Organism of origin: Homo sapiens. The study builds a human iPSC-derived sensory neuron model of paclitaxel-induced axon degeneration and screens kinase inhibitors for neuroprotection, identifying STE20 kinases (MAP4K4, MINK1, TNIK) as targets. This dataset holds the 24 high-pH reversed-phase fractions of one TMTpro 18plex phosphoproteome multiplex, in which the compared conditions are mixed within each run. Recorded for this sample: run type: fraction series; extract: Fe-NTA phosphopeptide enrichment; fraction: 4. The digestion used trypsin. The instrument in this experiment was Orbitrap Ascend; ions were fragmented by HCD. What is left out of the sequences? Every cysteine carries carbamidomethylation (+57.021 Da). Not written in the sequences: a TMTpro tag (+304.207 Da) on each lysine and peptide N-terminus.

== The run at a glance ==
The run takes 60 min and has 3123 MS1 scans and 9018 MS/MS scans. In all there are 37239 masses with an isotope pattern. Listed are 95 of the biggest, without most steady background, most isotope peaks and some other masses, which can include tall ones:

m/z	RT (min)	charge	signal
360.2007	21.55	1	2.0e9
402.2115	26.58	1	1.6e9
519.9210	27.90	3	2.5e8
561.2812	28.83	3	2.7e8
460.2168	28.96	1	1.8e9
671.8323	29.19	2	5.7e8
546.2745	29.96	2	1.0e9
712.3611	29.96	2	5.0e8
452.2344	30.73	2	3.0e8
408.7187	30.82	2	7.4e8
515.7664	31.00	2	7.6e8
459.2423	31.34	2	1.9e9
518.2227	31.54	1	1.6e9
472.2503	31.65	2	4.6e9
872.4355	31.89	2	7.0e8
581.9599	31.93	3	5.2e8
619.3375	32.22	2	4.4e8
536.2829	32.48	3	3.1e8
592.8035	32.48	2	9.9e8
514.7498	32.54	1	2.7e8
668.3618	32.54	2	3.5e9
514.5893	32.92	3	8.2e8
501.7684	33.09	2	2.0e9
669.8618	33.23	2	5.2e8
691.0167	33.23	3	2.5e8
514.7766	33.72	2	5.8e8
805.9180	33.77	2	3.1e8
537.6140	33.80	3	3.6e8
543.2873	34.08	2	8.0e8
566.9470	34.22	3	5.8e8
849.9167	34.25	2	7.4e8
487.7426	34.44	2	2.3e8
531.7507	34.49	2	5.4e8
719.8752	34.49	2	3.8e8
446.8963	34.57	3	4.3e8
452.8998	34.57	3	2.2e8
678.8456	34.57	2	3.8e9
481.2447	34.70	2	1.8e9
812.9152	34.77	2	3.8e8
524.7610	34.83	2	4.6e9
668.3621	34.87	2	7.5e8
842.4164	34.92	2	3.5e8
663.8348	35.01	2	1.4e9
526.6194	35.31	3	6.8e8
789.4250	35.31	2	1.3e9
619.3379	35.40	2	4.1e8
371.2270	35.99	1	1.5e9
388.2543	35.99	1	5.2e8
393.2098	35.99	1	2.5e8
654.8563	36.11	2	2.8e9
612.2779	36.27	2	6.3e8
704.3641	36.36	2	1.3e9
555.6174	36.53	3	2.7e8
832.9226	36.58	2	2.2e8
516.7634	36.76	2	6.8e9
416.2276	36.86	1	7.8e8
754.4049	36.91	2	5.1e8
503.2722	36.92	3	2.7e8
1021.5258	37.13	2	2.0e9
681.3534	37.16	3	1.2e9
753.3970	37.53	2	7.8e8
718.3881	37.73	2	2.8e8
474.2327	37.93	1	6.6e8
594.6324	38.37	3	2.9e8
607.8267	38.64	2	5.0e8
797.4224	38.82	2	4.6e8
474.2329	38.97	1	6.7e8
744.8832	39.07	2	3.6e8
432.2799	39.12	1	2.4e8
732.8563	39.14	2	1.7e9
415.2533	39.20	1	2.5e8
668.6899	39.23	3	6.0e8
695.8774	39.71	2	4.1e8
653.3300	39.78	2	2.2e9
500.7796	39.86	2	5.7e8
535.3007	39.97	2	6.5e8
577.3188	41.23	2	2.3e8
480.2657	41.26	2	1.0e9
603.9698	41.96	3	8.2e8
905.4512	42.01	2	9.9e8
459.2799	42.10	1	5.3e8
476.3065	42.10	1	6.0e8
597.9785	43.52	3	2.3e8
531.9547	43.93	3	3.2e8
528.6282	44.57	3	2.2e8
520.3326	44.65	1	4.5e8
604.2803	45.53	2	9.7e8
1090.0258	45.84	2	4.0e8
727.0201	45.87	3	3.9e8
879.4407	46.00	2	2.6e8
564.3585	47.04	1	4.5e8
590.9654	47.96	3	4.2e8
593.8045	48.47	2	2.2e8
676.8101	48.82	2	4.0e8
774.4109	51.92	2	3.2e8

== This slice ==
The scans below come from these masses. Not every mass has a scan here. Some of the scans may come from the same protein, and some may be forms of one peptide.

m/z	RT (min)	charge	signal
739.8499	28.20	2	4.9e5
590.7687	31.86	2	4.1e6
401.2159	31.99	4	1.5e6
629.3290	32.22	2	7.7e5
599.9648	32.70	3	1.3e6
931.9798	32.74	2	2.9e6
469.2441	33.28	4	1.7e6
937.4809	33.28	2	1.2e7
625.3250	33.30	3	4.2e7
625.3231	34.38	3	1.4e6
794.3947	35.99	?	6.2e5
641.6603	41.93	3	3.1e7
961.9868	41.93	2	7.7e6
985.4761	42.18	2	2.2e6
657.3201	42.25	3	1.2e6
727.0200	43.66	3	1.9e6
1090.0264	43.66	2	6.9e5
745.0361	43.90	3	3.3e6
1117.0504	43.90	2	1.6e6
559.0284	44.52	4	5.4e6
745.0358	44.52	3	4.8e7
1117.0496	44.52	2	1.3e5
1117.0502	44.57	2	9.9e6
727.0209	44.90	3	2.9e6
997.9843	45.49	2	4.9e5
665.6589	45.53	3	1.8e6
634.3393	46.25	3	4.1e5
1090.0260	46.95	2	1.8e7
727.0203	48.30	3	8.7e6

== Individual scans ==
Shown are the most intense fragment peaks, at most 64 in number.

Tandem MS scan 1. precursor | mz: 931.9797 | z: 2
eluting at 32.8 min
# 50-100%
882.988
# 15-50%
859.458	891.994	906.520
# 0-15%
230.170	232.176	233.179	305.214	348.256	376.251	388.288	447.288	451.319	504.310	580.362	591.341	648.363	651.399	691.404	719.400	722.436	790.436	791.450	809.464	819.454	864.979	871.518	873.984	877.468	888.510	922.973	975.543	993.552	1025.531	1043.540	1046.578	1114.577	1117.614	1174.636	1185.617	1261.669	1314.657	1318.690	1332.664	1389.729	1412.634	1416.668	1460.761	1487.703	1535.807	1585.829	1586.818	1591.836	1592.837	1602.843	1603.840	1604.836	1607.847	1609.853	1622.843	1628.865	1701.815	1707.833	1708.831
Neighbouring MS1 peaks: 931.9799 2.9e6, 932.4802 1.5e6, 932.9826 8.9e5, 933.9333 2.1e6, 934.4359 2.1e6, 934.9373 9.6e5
Assignment: AAGSGAAS(ph)PSAAEK (confidence 95%)
From: Myristoylated alanine-rich C-kinase substrate (MARCKS, P29966)
Peak identities: intact tag at 305.214, a1 at 348.256, b1 at 376.251, b2 at 447.288, y1 at 451.319, b3 at 504.310, y2 at 580.362, b4 at 591.341, b5 at 648.363, y3 at 651.399, a6 at 691.404, b6 at 719.400, y4 at 722.436, b7 at 790.436, y5-H2O at 791.450, y5 at 809.464, b8-H3PO4 at 859.458, p-H3PO4++ at 882.988, y6-H2O at 888.510, y6 at 906.520, p-H2O++ at 922.973, y7-H3PO4 at 975.543, b10-H3PO4 at 1043.540, y8-H3PO4 at 1046.578, b11-H3PO4 at 1114.577, y9-H3PO4 at 1117.614, y10-H3PO4 at 1174.636, b12-H3PO4 at 1185.617, y11-H3PO4 at 1261.669, b13-H3PO4 at 1314.657, y12-H3PO4 at 1318.690, y13-H3PO4 at 1389.729, b13 at 1412.634, y12 at 1416.668, y13 at 1487.703

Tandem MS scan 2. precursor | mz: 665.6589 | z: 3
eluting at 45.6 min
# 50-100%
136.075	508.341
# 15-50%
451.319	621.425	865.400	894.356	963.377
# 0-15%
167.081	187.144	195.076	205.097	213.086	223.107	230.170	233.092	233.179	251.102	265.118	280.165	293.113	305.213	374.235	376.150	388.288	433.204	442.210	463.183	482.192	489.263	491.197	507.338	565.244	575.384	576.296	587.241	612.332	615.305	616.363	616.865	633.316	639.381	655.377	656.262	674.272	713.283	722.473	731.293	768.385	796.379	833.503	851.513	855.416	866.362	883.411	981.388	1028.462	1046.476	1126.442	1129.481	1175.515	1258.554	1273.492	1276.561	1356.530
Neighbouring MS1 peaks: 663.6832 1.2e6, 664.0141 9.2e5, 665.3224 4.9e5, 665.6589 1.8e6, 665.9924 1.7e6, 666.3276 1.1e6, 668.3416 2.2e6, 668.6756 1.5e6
Assignment: S(ph)DSGYSYETIGK (confidence 99%)
From: Microtubule-associated protein 1B (MAP1B, P46821)
Peak identities: imm. Y at 136.075, internal YS-CO at 223.107, internal YS-H2O at 233.092, internal YS at 251.102, internal YE-CO at 265.118, internal YE at 293.113, intact tag at 305.213, y1 at 451.319, b2-H3PO4 at 489.263, y2 at 508.341, b3-H3PO4 at 576.296, b2 at 587.241, y3 at 621.425, b4-H3PO4 at 633.316, b3-H2O at 656.262, b3 at 674.272, b4-H2O at 713.283, y4 at 722.473, b4 at 731.293, b5-H3PO4 at 796.379, y5-H2O at 833.503, y5 at 851.513, a5 at 866.362, b6-H3PO4 at 883.411, b5 at 894.356, b6-H2O at 963.377, b6 at 981.388, b7-H3PO4 at 1046.476, b7-H2O at 1126.442, b8-H3PO4 at 1175.515, b8 at 1273.492, b9-H3PO4 at 1276.561, b9-H2O at 1356.530

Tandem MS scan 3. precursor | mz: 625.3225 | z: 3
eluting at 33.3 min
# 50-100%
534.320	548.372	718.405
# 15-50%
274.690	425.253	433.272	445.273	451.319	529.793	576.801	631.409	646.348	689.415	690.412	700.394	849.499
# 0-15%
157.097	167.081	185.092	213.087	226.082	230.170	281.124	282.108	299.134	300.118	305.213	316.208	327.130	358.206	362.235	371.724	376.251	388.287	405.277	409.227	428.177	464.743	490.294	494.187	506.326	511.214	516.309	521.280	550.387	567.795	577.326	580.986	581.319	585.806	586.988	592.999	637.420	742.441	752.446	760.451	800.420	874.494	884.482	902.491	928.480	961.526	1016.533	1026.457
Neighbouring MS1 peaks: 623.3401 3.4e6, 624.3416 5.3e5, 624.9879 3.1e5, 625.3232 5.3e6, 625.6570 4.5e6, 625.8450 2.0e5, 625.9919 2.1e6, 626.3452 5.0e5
Assignment: GATPSPSNET(ph)PK (confidence 99%)
From: Myristoylated alanine-rich C-kinase substrate (MARCKS, P29966)
Peak identities: internal PS-CO at 157.097, internal PS-H2O at 167.081, internal PS at 185.092, y2++ at 274.690, internal PSN-H2O at 281.124, internal PSN at 299.134, intact tag at 305.213, y3-H3PO4++ at 316.208, b1 at 362.235, a2 at 405.277, internal PSNE at 428.177, b2 at 433.272, y1 at 451.319, a3 at 506.326, b3-H2O at 516.309, y7-H3PO4++ at 529.793, b3 at 534.320, y2 at 548.372, y3-H3PO4 at 631.409, a5 at 690.412, b5-H2O at 700.394, b5 at 718.405, y4-H3PO4 at 760.451, y5-H3PO4 at 874.494, b7-H2O at 884.482, b7 at 902.491, y6-H3PO4 at 961.526, b8 at 1016.533

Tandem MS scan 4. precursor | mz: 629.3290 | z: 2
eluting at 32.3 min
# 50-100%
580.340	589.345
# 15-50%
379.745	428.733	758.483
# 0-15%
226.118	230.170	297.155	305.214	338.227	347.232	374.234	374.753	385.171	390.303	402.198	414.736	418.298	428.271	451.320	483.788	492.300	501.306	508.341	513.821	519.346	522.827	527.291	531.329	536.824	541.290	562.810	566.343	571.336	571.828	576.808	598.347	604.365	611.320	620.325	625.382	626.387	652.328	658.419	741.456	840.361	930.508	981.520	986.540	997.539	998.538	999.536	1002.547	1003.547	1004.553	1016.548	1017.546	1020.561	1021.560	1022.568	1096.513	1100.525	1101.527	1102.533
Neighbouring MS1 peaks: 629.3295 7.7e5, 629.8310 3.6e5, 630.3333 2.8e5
Assignment: ITRT(ph)PQAS (confidence 99%)
From: Microtubule-associated protein 1B (MAP1B, P46821)
Peak identities: internal PQ at 226.118, internal PQA at 297.155, intact tag at 305.214, b4-H3PO4++ at 379.745, y4-NH3 at 385.171, a1 at 390.303, y4 at 402.198, b1 at 418.298, b5-H3PO4++ at 428.271, b4++ at 428.733, b6-H3PO4++ at 492.300, b2 at 519.346, b6++ at 541.290, b7++ at 576.808, p-H3PO4++ at 580.340, p-H2O++ at 620.325, b3-NH3 at 658.419, b4-H3PO4 at 758.483, y7 at 840.361

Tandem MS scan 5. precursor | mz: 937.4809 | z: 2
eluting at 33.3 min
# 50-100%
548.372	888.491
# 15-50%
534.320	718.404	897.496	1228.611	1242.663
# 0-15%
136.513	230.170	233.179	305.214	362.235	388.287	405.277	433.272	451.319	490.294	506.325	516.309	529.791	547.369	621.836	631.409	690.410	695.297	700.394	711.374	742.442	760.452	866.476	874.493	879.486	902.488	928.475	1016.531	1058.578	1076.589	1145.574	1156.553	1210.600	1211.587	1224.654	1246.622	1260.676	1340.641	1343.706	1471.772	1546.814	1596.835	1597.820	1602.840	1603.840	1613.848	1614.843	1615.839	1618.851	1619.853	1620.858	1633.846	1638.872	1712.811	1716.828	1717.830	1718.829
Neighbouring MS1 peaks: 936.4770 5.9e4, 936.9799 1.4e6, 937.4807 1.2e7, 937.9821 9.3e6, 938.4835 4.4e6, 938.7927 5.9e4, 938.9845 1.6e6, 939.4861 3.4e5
The same neutral mass as scan 3, at another charge and at about the same time. Recurring here: that scan's b1, b2, b3, b5, b7, b8, y1 and y2.
Assignment: GATPSPSNET(ph)PK (confidence 99%)
From: Myristoylated alanine-rich C-kinase substrate (MARCKS, P29966)
Peak identities: intact tag at 305.214, b1 at 362.235, a2 at 405.277, b2 at 433.272, y1 at 451.319, a3 at 506.325, b3-H2O at 516.309, y7-H3PO4++ at 529.791, b3 at 534.320, y2 at 548.372, y9-H3PO4++ at 621.836, y3-H3PO4 at 631.409, a5 at 690.410, b5-H2O at 700.394, y3-H2O at 711.374, b5 at 718.404, y4-H3PO4 at 760.452, y5-H3PO4 at 874.493, p-H3PO4++ at 888.491, b7 at 902.488, p-H2O++ at 928.475, b8 at 1016.531, y7-H3PO4 at 1058.578, b9 at 1145.574, y7 at 1156.553, b10-H3PO4 at 1228.611, y9-H3PO4 at 1242.663, y9 at 1340.641, y10-H3PO4 at 1343.706

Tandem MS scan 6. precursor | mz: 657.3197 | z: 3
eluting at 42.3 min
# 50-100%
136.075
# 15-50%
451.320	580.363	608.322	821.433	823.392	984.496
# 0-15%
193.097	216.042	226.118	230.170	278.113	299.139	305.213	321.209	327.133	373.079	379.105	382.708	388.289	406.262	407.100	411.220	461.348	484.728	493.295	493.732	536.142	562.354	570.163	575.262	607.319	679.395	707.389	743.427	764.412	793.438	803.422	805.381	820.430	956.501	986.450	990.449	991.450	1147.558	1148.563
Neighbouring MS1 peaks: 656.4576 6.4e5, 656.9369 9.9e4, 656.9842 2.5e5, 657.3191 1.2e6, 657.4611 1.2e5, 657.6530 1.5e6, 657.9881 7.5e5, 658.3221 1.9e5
Assignment: TSDVGGYYY(ph)EK (confidence 99%)
From: Microtubule-associated protein 1B (MAP1B, P46821)
Peak identities: imm. Y at 136.075, imm. Y(ph) at 216.042, internal GGY at 278.113, internal YY-CO at 299.139, intact tag at 305.213, internal YY at 327.133, internal Y(ph)E at 373.079, internal YY(ph)-CO at 379.105, b1 at 406.262, internal YY(ph) at 407.100, y1 at 451.320, y4-H2O++ at 484.728, b2 at 493.295, y4++ at 493.732, internal YY(ph)E at 536.142, y2-H2O at 562.354, internal YYY(ph) at 570.163, y5++ at 575.262, y2 at 580.363, b3 at 608.322, a4 at 679.395, b4 at 707.389, b5 at 764.412, a6 at 793.438, b6-H2O at 803.422, y3-H2O at 805.381, b6 at 821.433, y3 at 823.392, a7 at 956.501, b7 at 984.496, y4 at 986.450, b8 at 1147.558, b8 M+1 at 1148.563

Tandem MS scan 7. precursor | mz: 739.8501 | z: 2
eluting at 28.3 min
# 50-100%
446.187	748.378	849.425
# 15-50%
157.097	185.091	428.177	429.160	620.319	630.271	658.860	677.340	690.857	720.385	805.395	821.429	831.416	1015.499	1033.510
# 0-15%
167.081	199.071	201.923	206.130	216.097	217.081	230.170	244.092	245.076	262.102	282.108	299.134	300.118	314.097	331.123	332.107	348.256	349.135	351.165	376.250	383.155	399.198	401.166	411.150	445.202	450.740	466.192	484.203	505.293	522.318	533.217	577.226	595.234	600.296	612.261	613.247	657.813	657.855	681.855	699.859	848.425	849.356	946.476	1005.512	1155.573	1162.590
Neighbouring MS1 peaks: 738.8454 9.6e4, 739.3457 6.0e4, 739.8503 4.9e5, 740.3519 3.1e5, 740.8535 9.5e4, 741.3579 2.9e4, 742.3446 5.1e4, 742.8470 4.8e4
Assignment: AEDGATPSPSNE (confidence 99%)
From: Myristoylated alanine-rich C-kinase substrate (MARCKS, P29966)
Peak identities: internal PS-CO at 157.097, internal PS-H2O at 167.081, internal PS at 185.091, y2-H2O at 244.092, y2-NH3 at 245.076, y2 at 262.102, internal PSN at 299.134, y3-H2O at 331.123, y3-NH3 at 332.107, a1 at 348.256, y3 at 349.135, b1 at 376.250, y4-H2O at 428.177, y4-NH3 at 429.160, y4 at 446.187, b2 at 505.293, y5 at 533.217, y6-H2O at 612.261, y6-NH3 at 613.247, b3 at 620.319, y6 at 630.271, b4 at 677.340, a5 at 720.385, b5 at 748.378, a6 at 821.429, b6-H2O at 831.416, b6 at 849.425, b7 at 946.476, a8 at 1005.512, b8-H2O at 1015.499, b8 at 1033.510

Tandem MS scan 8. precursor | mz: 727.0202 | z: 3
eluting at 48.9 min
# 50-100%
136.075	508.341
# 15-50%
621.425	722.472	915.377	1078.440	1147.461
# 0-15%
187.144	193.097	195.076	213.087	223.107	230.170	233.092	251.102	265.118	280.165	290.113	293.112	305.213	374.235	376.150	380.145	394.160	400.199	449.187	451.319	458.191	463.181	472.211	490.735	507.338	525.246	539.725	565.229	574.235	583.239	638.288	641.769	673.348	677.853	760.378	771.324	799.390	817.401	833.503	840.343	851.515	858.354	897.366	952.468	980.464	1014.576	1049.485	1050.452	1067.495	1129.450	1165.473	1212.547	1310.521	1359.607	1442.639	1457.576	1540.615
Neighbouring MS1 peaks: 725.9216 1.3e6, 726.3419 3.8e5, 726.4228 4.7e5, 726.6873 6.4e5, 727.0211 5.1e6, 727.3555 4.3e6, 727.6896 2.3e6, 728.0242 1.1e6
Relative to scan 2, the neutral mass is about 184.08 Da heavier. Shared peaks include scan 2's y1, y2, y3, y4 and y5. Moved by the same mass: that scan's b2 to 771.324 (b4 here), b3 to 858.354 (b5 here), b4 to 915.377 (b6 here), b5 to 1078.440 (b7 here), b6 to 1165.473 (b8 here).
Assignment: S(ph)PSDSGYSYETIGK (confidence 99%)
From: Microtubule-associated protein 1B (MAP1B, P46821)
Peak identities: imm. Y at 136.075, internal YS-CO at 223.107, internal YS-H2O at 233.092, internal YS at 251.102, internal YE-CO at 265.118, internal YE at 293.112, intact tag at 305.213, internal YET-H2O at 376.150, internal SYE at 380.145, internal YET at 394.160, y1 at 451.319, b1 at 472.211, y2 at 508.341, y3 at 621.425, b3-H2O at 638.288, b4-H3PO4 at 673.348, y4 at 722.472, b5-H3PO4 at 760.378, b4 at 771.324, b6-H3PO4 at 817.401, y5-H2O at 833.503, b5-H2O at 840.343, y5 at 851.515, b5 at 858.354, b6-H2O at 897.366, b6 at 915.377, b7-H3PO4 at 980.464, y6 at 1014.576, a7 at 1050.452, b8-H3PO4 at 1067.495, b7 at 1078.440, b8-H2O at 1147.461, b8 at 1165.473, b9-H2O at 1310.521, b10-H3PO4 at 1359.607, b10 at 1457.576, b11-H2O at 1540.615

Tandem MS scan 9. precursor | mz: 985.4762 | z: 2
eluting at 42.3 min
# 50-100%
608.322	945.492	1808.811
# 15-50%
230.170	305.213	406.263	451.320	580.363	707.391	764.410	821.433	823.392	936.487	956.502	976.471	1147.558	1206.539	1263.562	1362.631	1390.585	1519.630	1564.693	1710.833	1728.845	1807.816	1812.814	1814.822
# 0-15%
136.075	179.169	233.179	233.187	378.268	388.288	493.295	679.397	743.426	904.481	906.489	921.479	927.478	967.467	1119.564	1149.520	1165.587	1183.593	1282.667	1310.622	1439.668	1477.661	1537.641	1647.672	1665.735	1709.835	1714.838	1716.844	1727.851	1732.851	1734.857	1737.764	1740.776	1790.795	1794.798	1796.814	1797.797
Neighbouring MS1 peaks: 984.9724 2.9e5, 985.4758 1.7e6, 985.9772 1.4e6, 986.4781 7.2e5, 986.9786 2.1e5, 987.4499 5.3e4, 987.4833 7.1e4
The same neutral mass as scan 6, in a different charge state and at about the same time. Shared peaks include that scan's b3, b4, b5, b6, b8, y1, y2 and y3.
Assignment: TSDVGGYYY(ph)EK (confidence 95%)
From: Microtubule-associated protein 1B (MAP1B, P46821)
Peak identities: imm. Y at 136.075, intact tag at 305.213, a1 at 378.268, b1 at 406.263, y1 at 451.320, b2 at 493.295, y2 at 580.363, b3 at 608.322, a4 at 679.397, b4 at 707.391, b5 at 764.410, b6 at 821.433, y3 at 823.392, p-H3PO4++ at 936.487, p-H2O++ at 976.471, a8 at 1119.564, b8 at 1147.558, y5 at 1149.520, y6 at 1206.539, y7 at 1263.562, y8 at 1362.631, b9 at 1390.585, y9 at 1477.661, b10 at 1519.630, y10 at 1564.693

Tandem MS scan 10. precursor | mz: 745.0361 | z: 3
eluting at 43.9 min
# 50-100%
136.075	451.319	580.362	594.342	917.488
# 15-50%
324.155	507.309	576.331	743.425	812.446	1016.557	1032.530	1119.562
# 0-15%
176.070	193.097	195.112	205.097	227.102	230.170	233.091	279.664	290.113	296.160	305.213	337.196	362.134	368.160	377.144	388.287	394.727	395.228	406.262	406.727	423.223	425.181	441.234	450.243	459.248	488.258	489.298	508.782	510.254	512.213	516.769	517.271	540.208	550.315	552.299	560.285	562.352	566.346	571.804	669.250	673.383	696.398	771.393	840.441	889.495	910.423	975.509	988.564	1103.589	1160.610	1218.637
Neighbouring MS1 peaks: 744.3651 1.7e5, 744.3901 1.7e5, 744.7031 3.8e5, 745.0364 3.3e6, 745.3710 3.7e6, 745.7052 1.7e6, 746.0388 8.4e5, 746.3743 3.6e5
Assignment: TTSPPEVSGYS(ph)YEK (confidence 99%)
From: Microtubule-associated protein 1B (MAP1B, P46821)
Peak identities: imm. Y at 136.075, internal PP at 195.112, internal PE at 227.102, intact tag at 305.213, internal PPE at 324.155, b1 at 406.262, y4-H3PO4++ at 406.727, internal PPEV at 423.223, y1 at 451.319, y5-H3PO4++ at 488.258, b2-H2O at 489.298, b2 at 507.309, internal PPEVS at 510.254, y6-H3PO4++ at 516.769, y6-H3PO4++ M+1 at 517.271, y7-H3PO4++ at 560.285, y2-H2O at 562.352, a3 at 566.346, b3-H2O at 576.331, y2 at 580.362, b3 at 594.342, b4-H2O at 673.383, y3 at 743.425, y11-H3PO4++ at 771.393, y4-H3PO4 at 812.446, a6 at 889.495, y4 at 910.423, b6 at 917.488, y5-H3PO4 at 975.509, a7 at 988.564, b7 at 1016.557, y6-H3PO4 at 1032.530, b8 at 1103.589, y7-H3PO4 at 1119.562, b9 at 1160.610, y8-H3PO4 at 1218.637

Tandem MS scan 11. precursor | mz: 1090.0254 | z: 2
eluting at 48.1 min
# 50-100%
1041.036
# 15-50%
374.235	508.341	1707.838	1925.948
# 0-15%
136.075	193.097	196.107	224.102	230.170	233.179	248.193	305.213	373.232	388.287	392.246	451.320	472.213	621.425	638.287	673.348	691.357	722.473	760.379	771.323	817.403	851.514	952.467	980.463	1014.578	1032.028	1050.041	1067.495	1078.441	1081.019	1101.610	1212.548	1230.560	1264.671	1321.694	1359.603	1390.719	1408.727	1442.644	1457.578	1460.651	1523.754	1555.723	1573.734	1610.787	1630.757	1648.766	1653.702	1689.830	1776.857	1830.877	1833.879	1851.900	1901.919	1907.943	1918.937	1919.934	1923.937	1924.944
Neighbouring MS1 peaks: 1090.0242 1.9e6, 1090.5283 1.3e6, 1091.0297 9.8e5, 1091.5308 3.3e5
The same neutral mass as scan 8, at another charge. Recurring here: scan 8's b7, b10, y1, y2, y3, y4, y5 and y6.
Assignment: S(ph)PSDSGYSYETIGK (confidence 99%)
From: Microtubule-associated protein 1B (MAP1B, P46821)
Peak identities: imm. Y at 136.075, intact tag at 305.213, y1 at 451.320, b1 at 472.213, y2 at 508.341, y3 at 621.425, b3-H2O at 638.287, b4-H3PO4 at 673.348, y4 at 722.473, b5-H3PO4 at 760.379, b4 at 771.323, b6-H3PO4 at 817.403, y5 at 851.514, b7-H3PO4 at 980.463, y6 at 1014.578, p-H3PO4++ at 1041.036, b8-H3PO4 at 1067.495, b7 at 1078.441, p-H2O++ at 1081.019, y7 at 1101.610, b9-H3PO4 at 1230.560, y8 at 1264.671, y9 at 1321.694, b10-H3PO4 at 1359.603, y10-H2O at 1390.719, y10 at 1408.727, b10 at 1457.578, b11-H3PO4 at 1460.651, y11 at 1523.754, b12-H3PO4 at 1573.734, y12 at 1610.787, b13-H3PO4 at 1630.757, b12-H2O at 1653.702, y13-H2O at 1689.830, y13 at 1707.838

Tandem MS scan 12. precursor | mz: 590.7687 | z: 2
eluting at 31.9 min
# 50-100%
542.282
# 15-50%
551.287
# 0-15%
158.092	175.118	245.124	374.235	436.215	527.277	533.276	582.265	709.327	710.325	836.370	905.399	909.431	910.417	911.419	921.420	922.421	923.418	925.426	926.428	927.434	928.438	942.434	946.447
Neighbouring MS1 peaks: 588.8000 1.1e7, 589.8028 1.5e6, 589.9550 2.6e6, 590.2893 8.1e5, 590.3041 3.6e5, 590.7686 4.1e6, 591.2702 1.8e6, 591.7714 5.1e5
Assignment: none found

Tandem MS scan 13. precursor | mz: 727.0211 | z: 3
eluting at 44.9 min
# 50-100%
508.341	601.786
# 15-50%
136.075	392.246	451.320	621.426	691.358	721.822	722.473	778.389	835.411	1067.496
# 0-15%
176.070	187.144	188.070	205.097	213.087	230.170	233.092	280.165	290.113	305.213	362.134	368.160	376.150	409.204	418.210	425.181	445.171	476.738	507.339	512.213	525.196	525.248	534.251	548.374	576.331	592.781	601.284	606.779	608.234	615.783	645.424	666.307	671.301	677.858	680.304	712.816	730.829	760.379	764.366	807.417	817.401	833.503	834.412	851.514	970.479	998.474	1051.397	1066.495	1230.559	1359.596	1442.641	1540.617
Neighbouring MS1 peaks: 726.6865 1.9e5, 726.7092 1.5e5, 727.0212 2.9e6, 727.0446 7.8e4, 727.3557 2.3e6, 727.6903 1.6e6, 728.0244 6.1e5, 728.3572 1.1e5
The same precursor as scan 8, but 4 min earlier. A modification may sit on another residue here, which would move the fragments between the two sites. The peaks in common include that scan's y1, y2, y3, y4 and y5.
Assignment: SPSDSGYS(ph)YETIGK (confidence 99%)
From: Microtubule-associated protein 1B (MAP1B, P46821)
Peak identities: imm. Y at 136.075, intact tag at 305.213, b1 at 392.246, y1 at 451.320, y2 at 508.341, b3 at 576.331, y3 at 621.426, b4 at 691.358, y4 at 722.473, b5-H2O at 760.379, b5 at 778.389, a6 at 807.417, b6-H2O at 817.401, y5-H2O at 833.503, b6 at 835.411, y5 at 851.514, a7 at 970.479, b7 at 998.474, b8-H3PO4 at 1067.496, b9-H3PO4 at 1230.559, b10-H3PO4 at 1359.596, b11-H2O at 1540.617

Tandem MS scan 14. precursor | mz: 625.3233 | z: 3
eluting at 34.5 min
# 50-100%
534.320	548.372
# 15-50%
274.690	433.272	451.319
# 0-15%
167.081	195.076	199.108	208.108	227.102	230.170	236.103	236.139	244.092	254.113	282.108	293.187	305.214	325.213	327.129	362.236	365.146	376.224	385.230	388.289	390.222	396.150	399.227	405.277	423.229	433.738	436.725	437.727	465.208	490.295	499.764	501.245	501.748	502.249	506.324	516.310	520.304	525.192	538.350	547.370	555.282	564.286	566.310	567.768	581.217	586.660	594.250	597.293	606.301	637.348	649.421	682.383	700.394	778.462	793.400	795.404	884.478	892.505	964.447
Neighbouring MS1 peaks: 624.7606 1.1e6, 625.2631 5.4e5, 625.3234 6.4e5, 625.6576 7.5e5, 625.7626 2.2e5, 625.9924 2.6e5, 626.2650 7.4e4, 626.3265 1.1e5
The same neutral mass as scan 5, in a different charge state. A modification may sit on another residue here, which would move the fragments between the two sites. Shared peaks include that scan's b1, b2, b3, y1 and y2.
Assignment: GATPS(ph)PSNETPK (confidence 98%)
From: Myristoylated alanine-rich C-kinase substrate (MARCKS, P29966)
Peak identities: internal TP at 199.108, internal NE at 244.092, y2++ at 274.690, intact tag at 305.214, y3++ at 325.213, b1 at 362.236, a2 at 405.277, b2 at 433.272, y1 at 451.319, a3 at 506.324, b3-H2O at 516.310, b3 at 534.320, y2 at 548.372, y3 at 649.421, b5-H3PO4 at 700.394, y4 at 778.462, b7-H3PO4 at 884.478, y5 at 892.505, b7-H2O at 964.447

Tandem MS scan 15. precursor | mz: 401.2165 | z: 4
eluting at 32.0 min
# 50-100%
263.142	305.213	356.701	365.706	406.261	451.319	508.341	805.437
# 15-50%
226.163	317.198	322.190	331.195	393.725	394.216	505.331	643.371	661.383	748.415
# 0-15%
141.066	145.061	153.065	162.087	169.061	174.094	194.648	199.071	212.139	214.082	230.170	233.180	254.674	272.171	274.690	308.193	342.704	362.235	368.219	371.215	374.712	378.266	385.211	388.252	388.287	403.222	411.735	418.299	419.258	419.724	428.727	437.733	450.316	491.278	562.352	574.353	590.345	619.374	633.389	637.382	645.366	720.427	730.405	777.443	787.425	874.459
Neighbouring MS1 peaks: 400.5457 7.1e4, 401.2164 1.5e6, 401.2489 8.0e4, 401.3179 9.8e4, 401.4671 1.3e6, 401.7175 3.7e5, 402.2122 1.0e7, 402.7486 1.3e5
Assignment: TVS(-h2o)SSGCEGK (confidence 60%); TVSS(-h2o)SGCEGK (confidence 25%)
These differ only in where the modification sits.
From: Protein Shroom3 (SHROOM3, Q8TF72)
Peak identities, taking the likeliest candidate: y1++ at 226.163, y2++ at 254.674, intact tag at 305.213, a1 at 378.266, b1 at 406.261, y1 at 451.319, b2 at 505.331, y2 at 508.341, b3 at 574.353, y3-H2O at 619.374, a4 at 633.389, y3 at 637.382, b4-H2O at 643.371, b4 at 661.383, b5-H2O at 730.405, b5 at 748.415, a6 at 777.443, b6-H2O at 787.425, b6 at 805.437

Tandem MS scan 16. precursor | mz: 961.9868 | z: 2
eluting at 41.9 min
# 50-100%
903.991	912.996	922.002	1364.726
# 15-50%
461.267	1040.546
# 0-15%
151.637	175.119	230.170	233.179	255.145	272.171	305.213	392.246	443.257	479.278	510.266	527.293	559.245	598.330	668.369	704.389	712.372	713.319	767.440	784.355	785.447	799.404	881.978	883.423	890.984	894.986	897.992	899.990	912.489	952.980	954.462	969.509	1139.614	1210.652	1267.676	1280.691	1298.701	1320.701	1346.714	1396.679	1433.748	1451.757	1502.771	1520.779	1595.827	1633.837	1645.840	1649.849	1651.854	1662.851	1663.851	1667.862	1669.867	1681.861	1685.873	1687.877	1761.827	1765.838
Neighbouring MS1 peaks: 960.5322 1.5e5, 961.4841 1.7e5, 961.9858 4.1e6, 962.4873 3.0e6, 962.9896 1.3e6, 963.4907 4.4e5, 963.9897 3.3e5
Assignment: SS(ph)PGAVAGLSNAPGTPR (confidence 98%)
From: Single-stranded DNA-binding protein 4 (SSBP4, Q9BWG4)
Peak identities: y1 at 175.119, y2-NH3 at 255.145, y2 at 272.171, intact tag at 305.213, b1 at 392.246, b2-H3PO4 at 461.267, y5-NH3 at 510.266, y5 at 527.293, b2 at 559.245, y6 at 598.330, y7 at 712.372, b4 at 713.319, b5 at 784.355, b6-H3PO4 at 785.447, y8 at 799.404, b6 at 883.423, y9 at 912.489, p-H3PO4++ at 912.996, p-H2O++ at 952.980, b7 at 954.462, y10 at 969.509, y11 at 1040.546, y12 at 1139.614, y13 at 1210.652, y14 at 1267.676, b12-H3PO4 at 1298.701, y15-H2O at 1346.714, y15 at 1364.726, b12 at 1396.679, y16-H3PO4 at 1433.748

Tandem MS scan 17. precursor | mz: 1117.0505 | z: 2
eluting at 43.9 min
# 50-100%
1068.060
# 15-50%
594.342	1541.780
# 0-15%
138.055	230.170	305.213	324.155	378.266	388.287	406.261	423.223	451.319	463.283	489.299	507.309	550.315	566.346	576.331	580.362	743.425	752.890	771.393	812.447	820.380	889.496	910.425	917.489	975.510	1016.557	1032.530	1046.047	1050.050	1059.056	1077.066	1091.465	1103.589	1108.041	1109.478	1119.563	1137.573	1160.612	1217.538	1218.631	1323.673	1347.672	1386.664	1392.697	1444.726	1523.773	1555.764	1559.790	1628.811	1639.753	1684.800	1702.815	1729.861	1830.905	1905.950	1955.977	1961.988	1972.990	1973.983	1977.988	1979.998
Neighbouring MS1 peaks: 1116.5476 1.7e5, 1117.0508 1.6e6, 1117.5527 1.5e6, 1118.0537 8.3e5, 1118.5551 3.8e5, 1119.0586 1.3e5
The same neutral mass as scan 10, at another charge and at about the same time. Shared peaks include that scan's b6, b7, b8, b9, y1, y2, y3 and y4.
Assignment: TTSPPEVSGYS(ph)YEK (confidence 99%)
From: Microtubule-associated protein 1B (MAP1B, P46821)
Peak identities: intact tag at 305.213, internal PPE at 324.155, a1 at 378.266, b1 at 406.261, internal PPEV at 423.223, y1 at 451.319, b2-H2O at 489.299, b2 at 507.309, a3 at 566.346, b3-H2O at 576.331, y2 at 580.362, b3 at 594.342, y3 at 743.425, y11-H3PO4++ at 771.393, y4-H3PO4 at 812.447, y11++ at 820.380, a6 at 889.496, y4 at 910.425, b6 at 917.489, y5-H3PO4 at 975.510, b7 at 1016.557, y6-H3PO4 at 1032.530, p-H3PO4++ at 1068.060, b8 at 1103.589, p-H2O++ at 1108.041, y7-H3PO4 at 1119.563, b9 at 1160.612, y7 at 1217.538, y8-H3PO4 at 1218.631, b10 at 1323.673, y9-H3PO4 at 1347.672, b11-H3PO4 at 1392.697, y10-H3PO4 at 1444.726, y11-H3PO4 at 1541.780, b12-H3PO4 at 1555.764, y12-H3PO4 at 1628.811, y11 at 1639.753, b13-H3PO4 at 1684.800, y13-H3PO4 at 1729.861

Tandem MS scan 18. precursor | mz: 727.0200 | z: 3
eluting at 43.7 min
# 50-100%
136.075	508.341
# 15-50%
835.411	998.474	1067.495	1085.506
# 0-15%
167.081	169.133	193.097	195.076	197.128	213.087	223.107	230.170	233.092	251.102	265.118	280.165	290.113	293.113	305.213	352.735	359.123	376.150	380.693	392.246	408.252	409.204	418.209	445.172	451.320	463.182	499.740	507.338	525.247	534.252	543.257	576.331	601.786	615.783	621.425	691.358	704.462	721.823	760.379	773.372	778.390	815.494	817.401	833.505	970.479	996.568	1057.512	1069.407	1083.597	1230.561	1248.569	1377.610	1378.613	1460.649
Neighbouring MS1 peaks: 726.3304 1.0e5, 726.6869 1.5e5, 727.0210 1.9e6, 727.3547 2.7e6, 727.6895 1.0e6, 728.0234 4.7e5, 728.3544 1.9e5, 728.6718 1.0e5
Same precursor as scan 8, but 5 min earlier. A modification may sit on another residue here, which would move the fragments between the two sites. The peaks in common include scan 8's y1, y2 and y3.
Assignment: SPSDSGYSYET(ph)IGK (confidence 99%)
From: Microtubule-associated protein 1B (MAP1B, P46821)
Peak identities: imm. Y at 136.075, internal YS-CO at 223.107, internal YS-H2O at 233.092, internal YS at 251.102, internal YE-CO at 265.118, internal YE at 293.113, intact tag at 305.213, y4-H3PO4++ at 352.735, b1 at 392.246, y1 at 451.320, y2 at 508.341, b3 at 576.331, y3 at 621.425, b4 at 691.358, y4-H3PO4 at 704.462, b5-H2O at 760.379, b5 at 778.390, b6-H2O at 817.401, y5-H3PO4 at 833.505, b6 at 835.411, a7 at 970.479, y6-H3PO4 at 996.568, b7 at 998.474, a8 at 1057.512, b8-H2O at 1067.495, y7-H3PO4 at 1083.597, b8 at 1085.506, b9-H2O at 1230.561, b9 at 1248.569, b10 at 1377.610, b10 M+1 at 1378.613, b11-H3PO4 at 1460.649

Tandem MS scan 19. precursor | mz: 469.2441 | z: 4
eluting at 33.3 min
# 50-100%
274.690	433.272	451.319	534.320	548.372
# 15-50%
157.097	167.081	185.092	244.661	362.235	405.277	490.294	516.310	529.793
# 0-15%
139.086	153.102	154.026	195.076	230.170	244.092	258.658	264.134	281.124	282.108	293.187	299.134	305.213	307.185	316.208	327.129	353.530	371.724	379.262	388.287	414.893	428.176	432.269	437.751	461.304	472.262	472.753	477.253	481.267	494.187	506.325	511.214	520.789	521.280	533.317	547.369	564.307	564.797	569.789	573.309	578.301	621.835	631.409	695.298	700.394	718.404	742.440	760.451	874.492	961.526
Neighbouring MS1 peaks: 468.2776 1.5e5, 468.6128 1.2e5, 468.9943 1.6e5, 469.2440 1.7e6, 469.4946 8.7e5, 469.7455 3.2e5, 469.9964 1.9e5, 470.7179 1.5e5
Same neutral mass as scan 5, in a different charge state and at about the same time. Shared peaks include scan 5's b1, b2, b3, b5, y1 and y2.
Assignment: GATPSPSNET(ph)PK (confidence 98%)
From: Myristoylated alanine-rich C-kinase substrate (MARCKS, P29966)
Peak identities: internal PS-CO at 157.097, internal PS-H2O at 167.081, internal PS at 185.092, internal NE at 244.092, y2++ at 274.690, internal PSN-H2O at 281.124, internal PSN at 299.134, intact tag at 305.213, y3-H3PO4++ at 316.208, b1 at 362.235, a2 at 405.277, internal PSNE at 428.176, b2 at 433.272, y5-H3PO4++ at 437.751, y1 at 451.319, y6-H3PO4++ at 481.267, a3 at 506.325, b3-H2O at 516.310, y7-H3PO4++ at 529.793, b3 at 534.320, y2 at 548.372, y8-H3PO4++ at 573.309, y9-H3PO4++ at 621.835, y3-H3PO4 at 631.409, b5-H2O at 700.394, b5 at 718.404, y4-H3PO4 at 760.451, y5-H3PO4 at 874.492, y6-H3PO4 at 961.526

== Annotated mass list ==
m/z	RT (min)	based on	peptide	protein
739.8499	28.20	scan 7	AEDGATPSPSNE	MARCKS
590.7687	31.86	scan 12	unknown	-
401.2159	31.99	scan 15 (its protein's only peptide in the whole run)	TVS(-h2o)SSGCEGK (site uncertain)	SHROOM3 (rests on one peptide)
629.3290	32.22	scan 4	ITRT(ph)PQAS	MAP1B
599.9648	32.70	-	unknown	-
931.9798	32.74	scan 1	AAGSGAAS(ph)PSAAEK	MARCKS
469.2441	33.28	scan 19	GATPSPSNET(ph)PK	MARCKS
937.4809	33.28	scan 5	GATPSPSNET(ph)PK	MARCKS
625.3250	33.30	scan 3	GATPSPSNET(ph)PK	MARCKS
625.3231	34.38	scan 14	GATPS(ph)PSNETPK	MARCKS
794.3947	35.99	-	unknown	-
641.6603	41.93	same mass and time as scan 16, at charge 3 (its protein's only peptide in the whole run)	SS(ph)PGAVAGLSNAPGTPR	SSBP4 (rests on one peptide)
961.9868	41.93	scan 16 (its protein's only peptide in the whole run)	SS(ph)PGAVAGLSNAPGTPR	SSBP4 (rests on one peptide)
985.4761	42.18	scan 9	TSDVGGYYY(ph)EK	MAP1B
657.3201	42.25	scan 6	TSDVGGYYY(ph)EK	MAP1B
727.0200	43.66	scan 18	SPSDSGYSYET(ph)IGK	MAP1B
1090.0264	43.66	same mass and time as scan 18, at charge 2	SPSDSGYSYET(ph)IGK	MAP1B
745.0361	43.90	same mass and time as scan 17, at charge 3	TTSPPEVSGYS(ph)YEK	MAP1B
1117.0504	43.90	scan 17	TTSPPEVSGYS(ph)YEK	MAP1B
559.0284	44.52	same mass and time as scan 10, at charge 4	TTSPPEVSGYS(ph)YEK	MAP1B
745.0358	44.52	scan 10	TTSPPEVSGYS(ph)YEK	MAP1B
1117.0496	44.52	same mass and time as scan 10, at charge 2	TTSPPEVSGYS(ph)YEK	MAP1B
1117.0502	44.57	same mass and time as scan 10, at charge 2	TTSPPEVSGYS(ph)YEK	MAP1B
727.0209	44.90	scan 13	SPSDSGYS(ph)YETIGK	MAP1B
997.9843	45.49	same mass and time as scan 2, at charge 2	S(ph)DSGYSYETIGK	MAP1B
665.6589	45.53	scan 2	S(ph)DSGYSYETIGK	MAP1B
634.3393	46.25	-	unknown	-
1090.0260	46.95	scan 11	S(ph)PSDSGYSYETIGK	MAP1B
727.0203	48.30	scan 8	S(ph)PSDSGYSYETIGK	MAP1B

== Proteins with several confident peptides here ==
- Scans 1, 3, 5, 7, 14 and 19: 3 peptides of Myristoylated alanine-rich C-kinase substrate (MARCKS, P29966). These scans cover residues 74-87 and 138-152 of its 332 residues.
- Scans 2, 4, 6, 8, 9, 10, 11, 13, 17 and 18: 5 peptides of Microtubule-associated protein 1B (MAP1B, P46821). These scans cover residues 1898-1908, 1915-1928, 1963-1976 and 2048-2055 of its 2468 residues.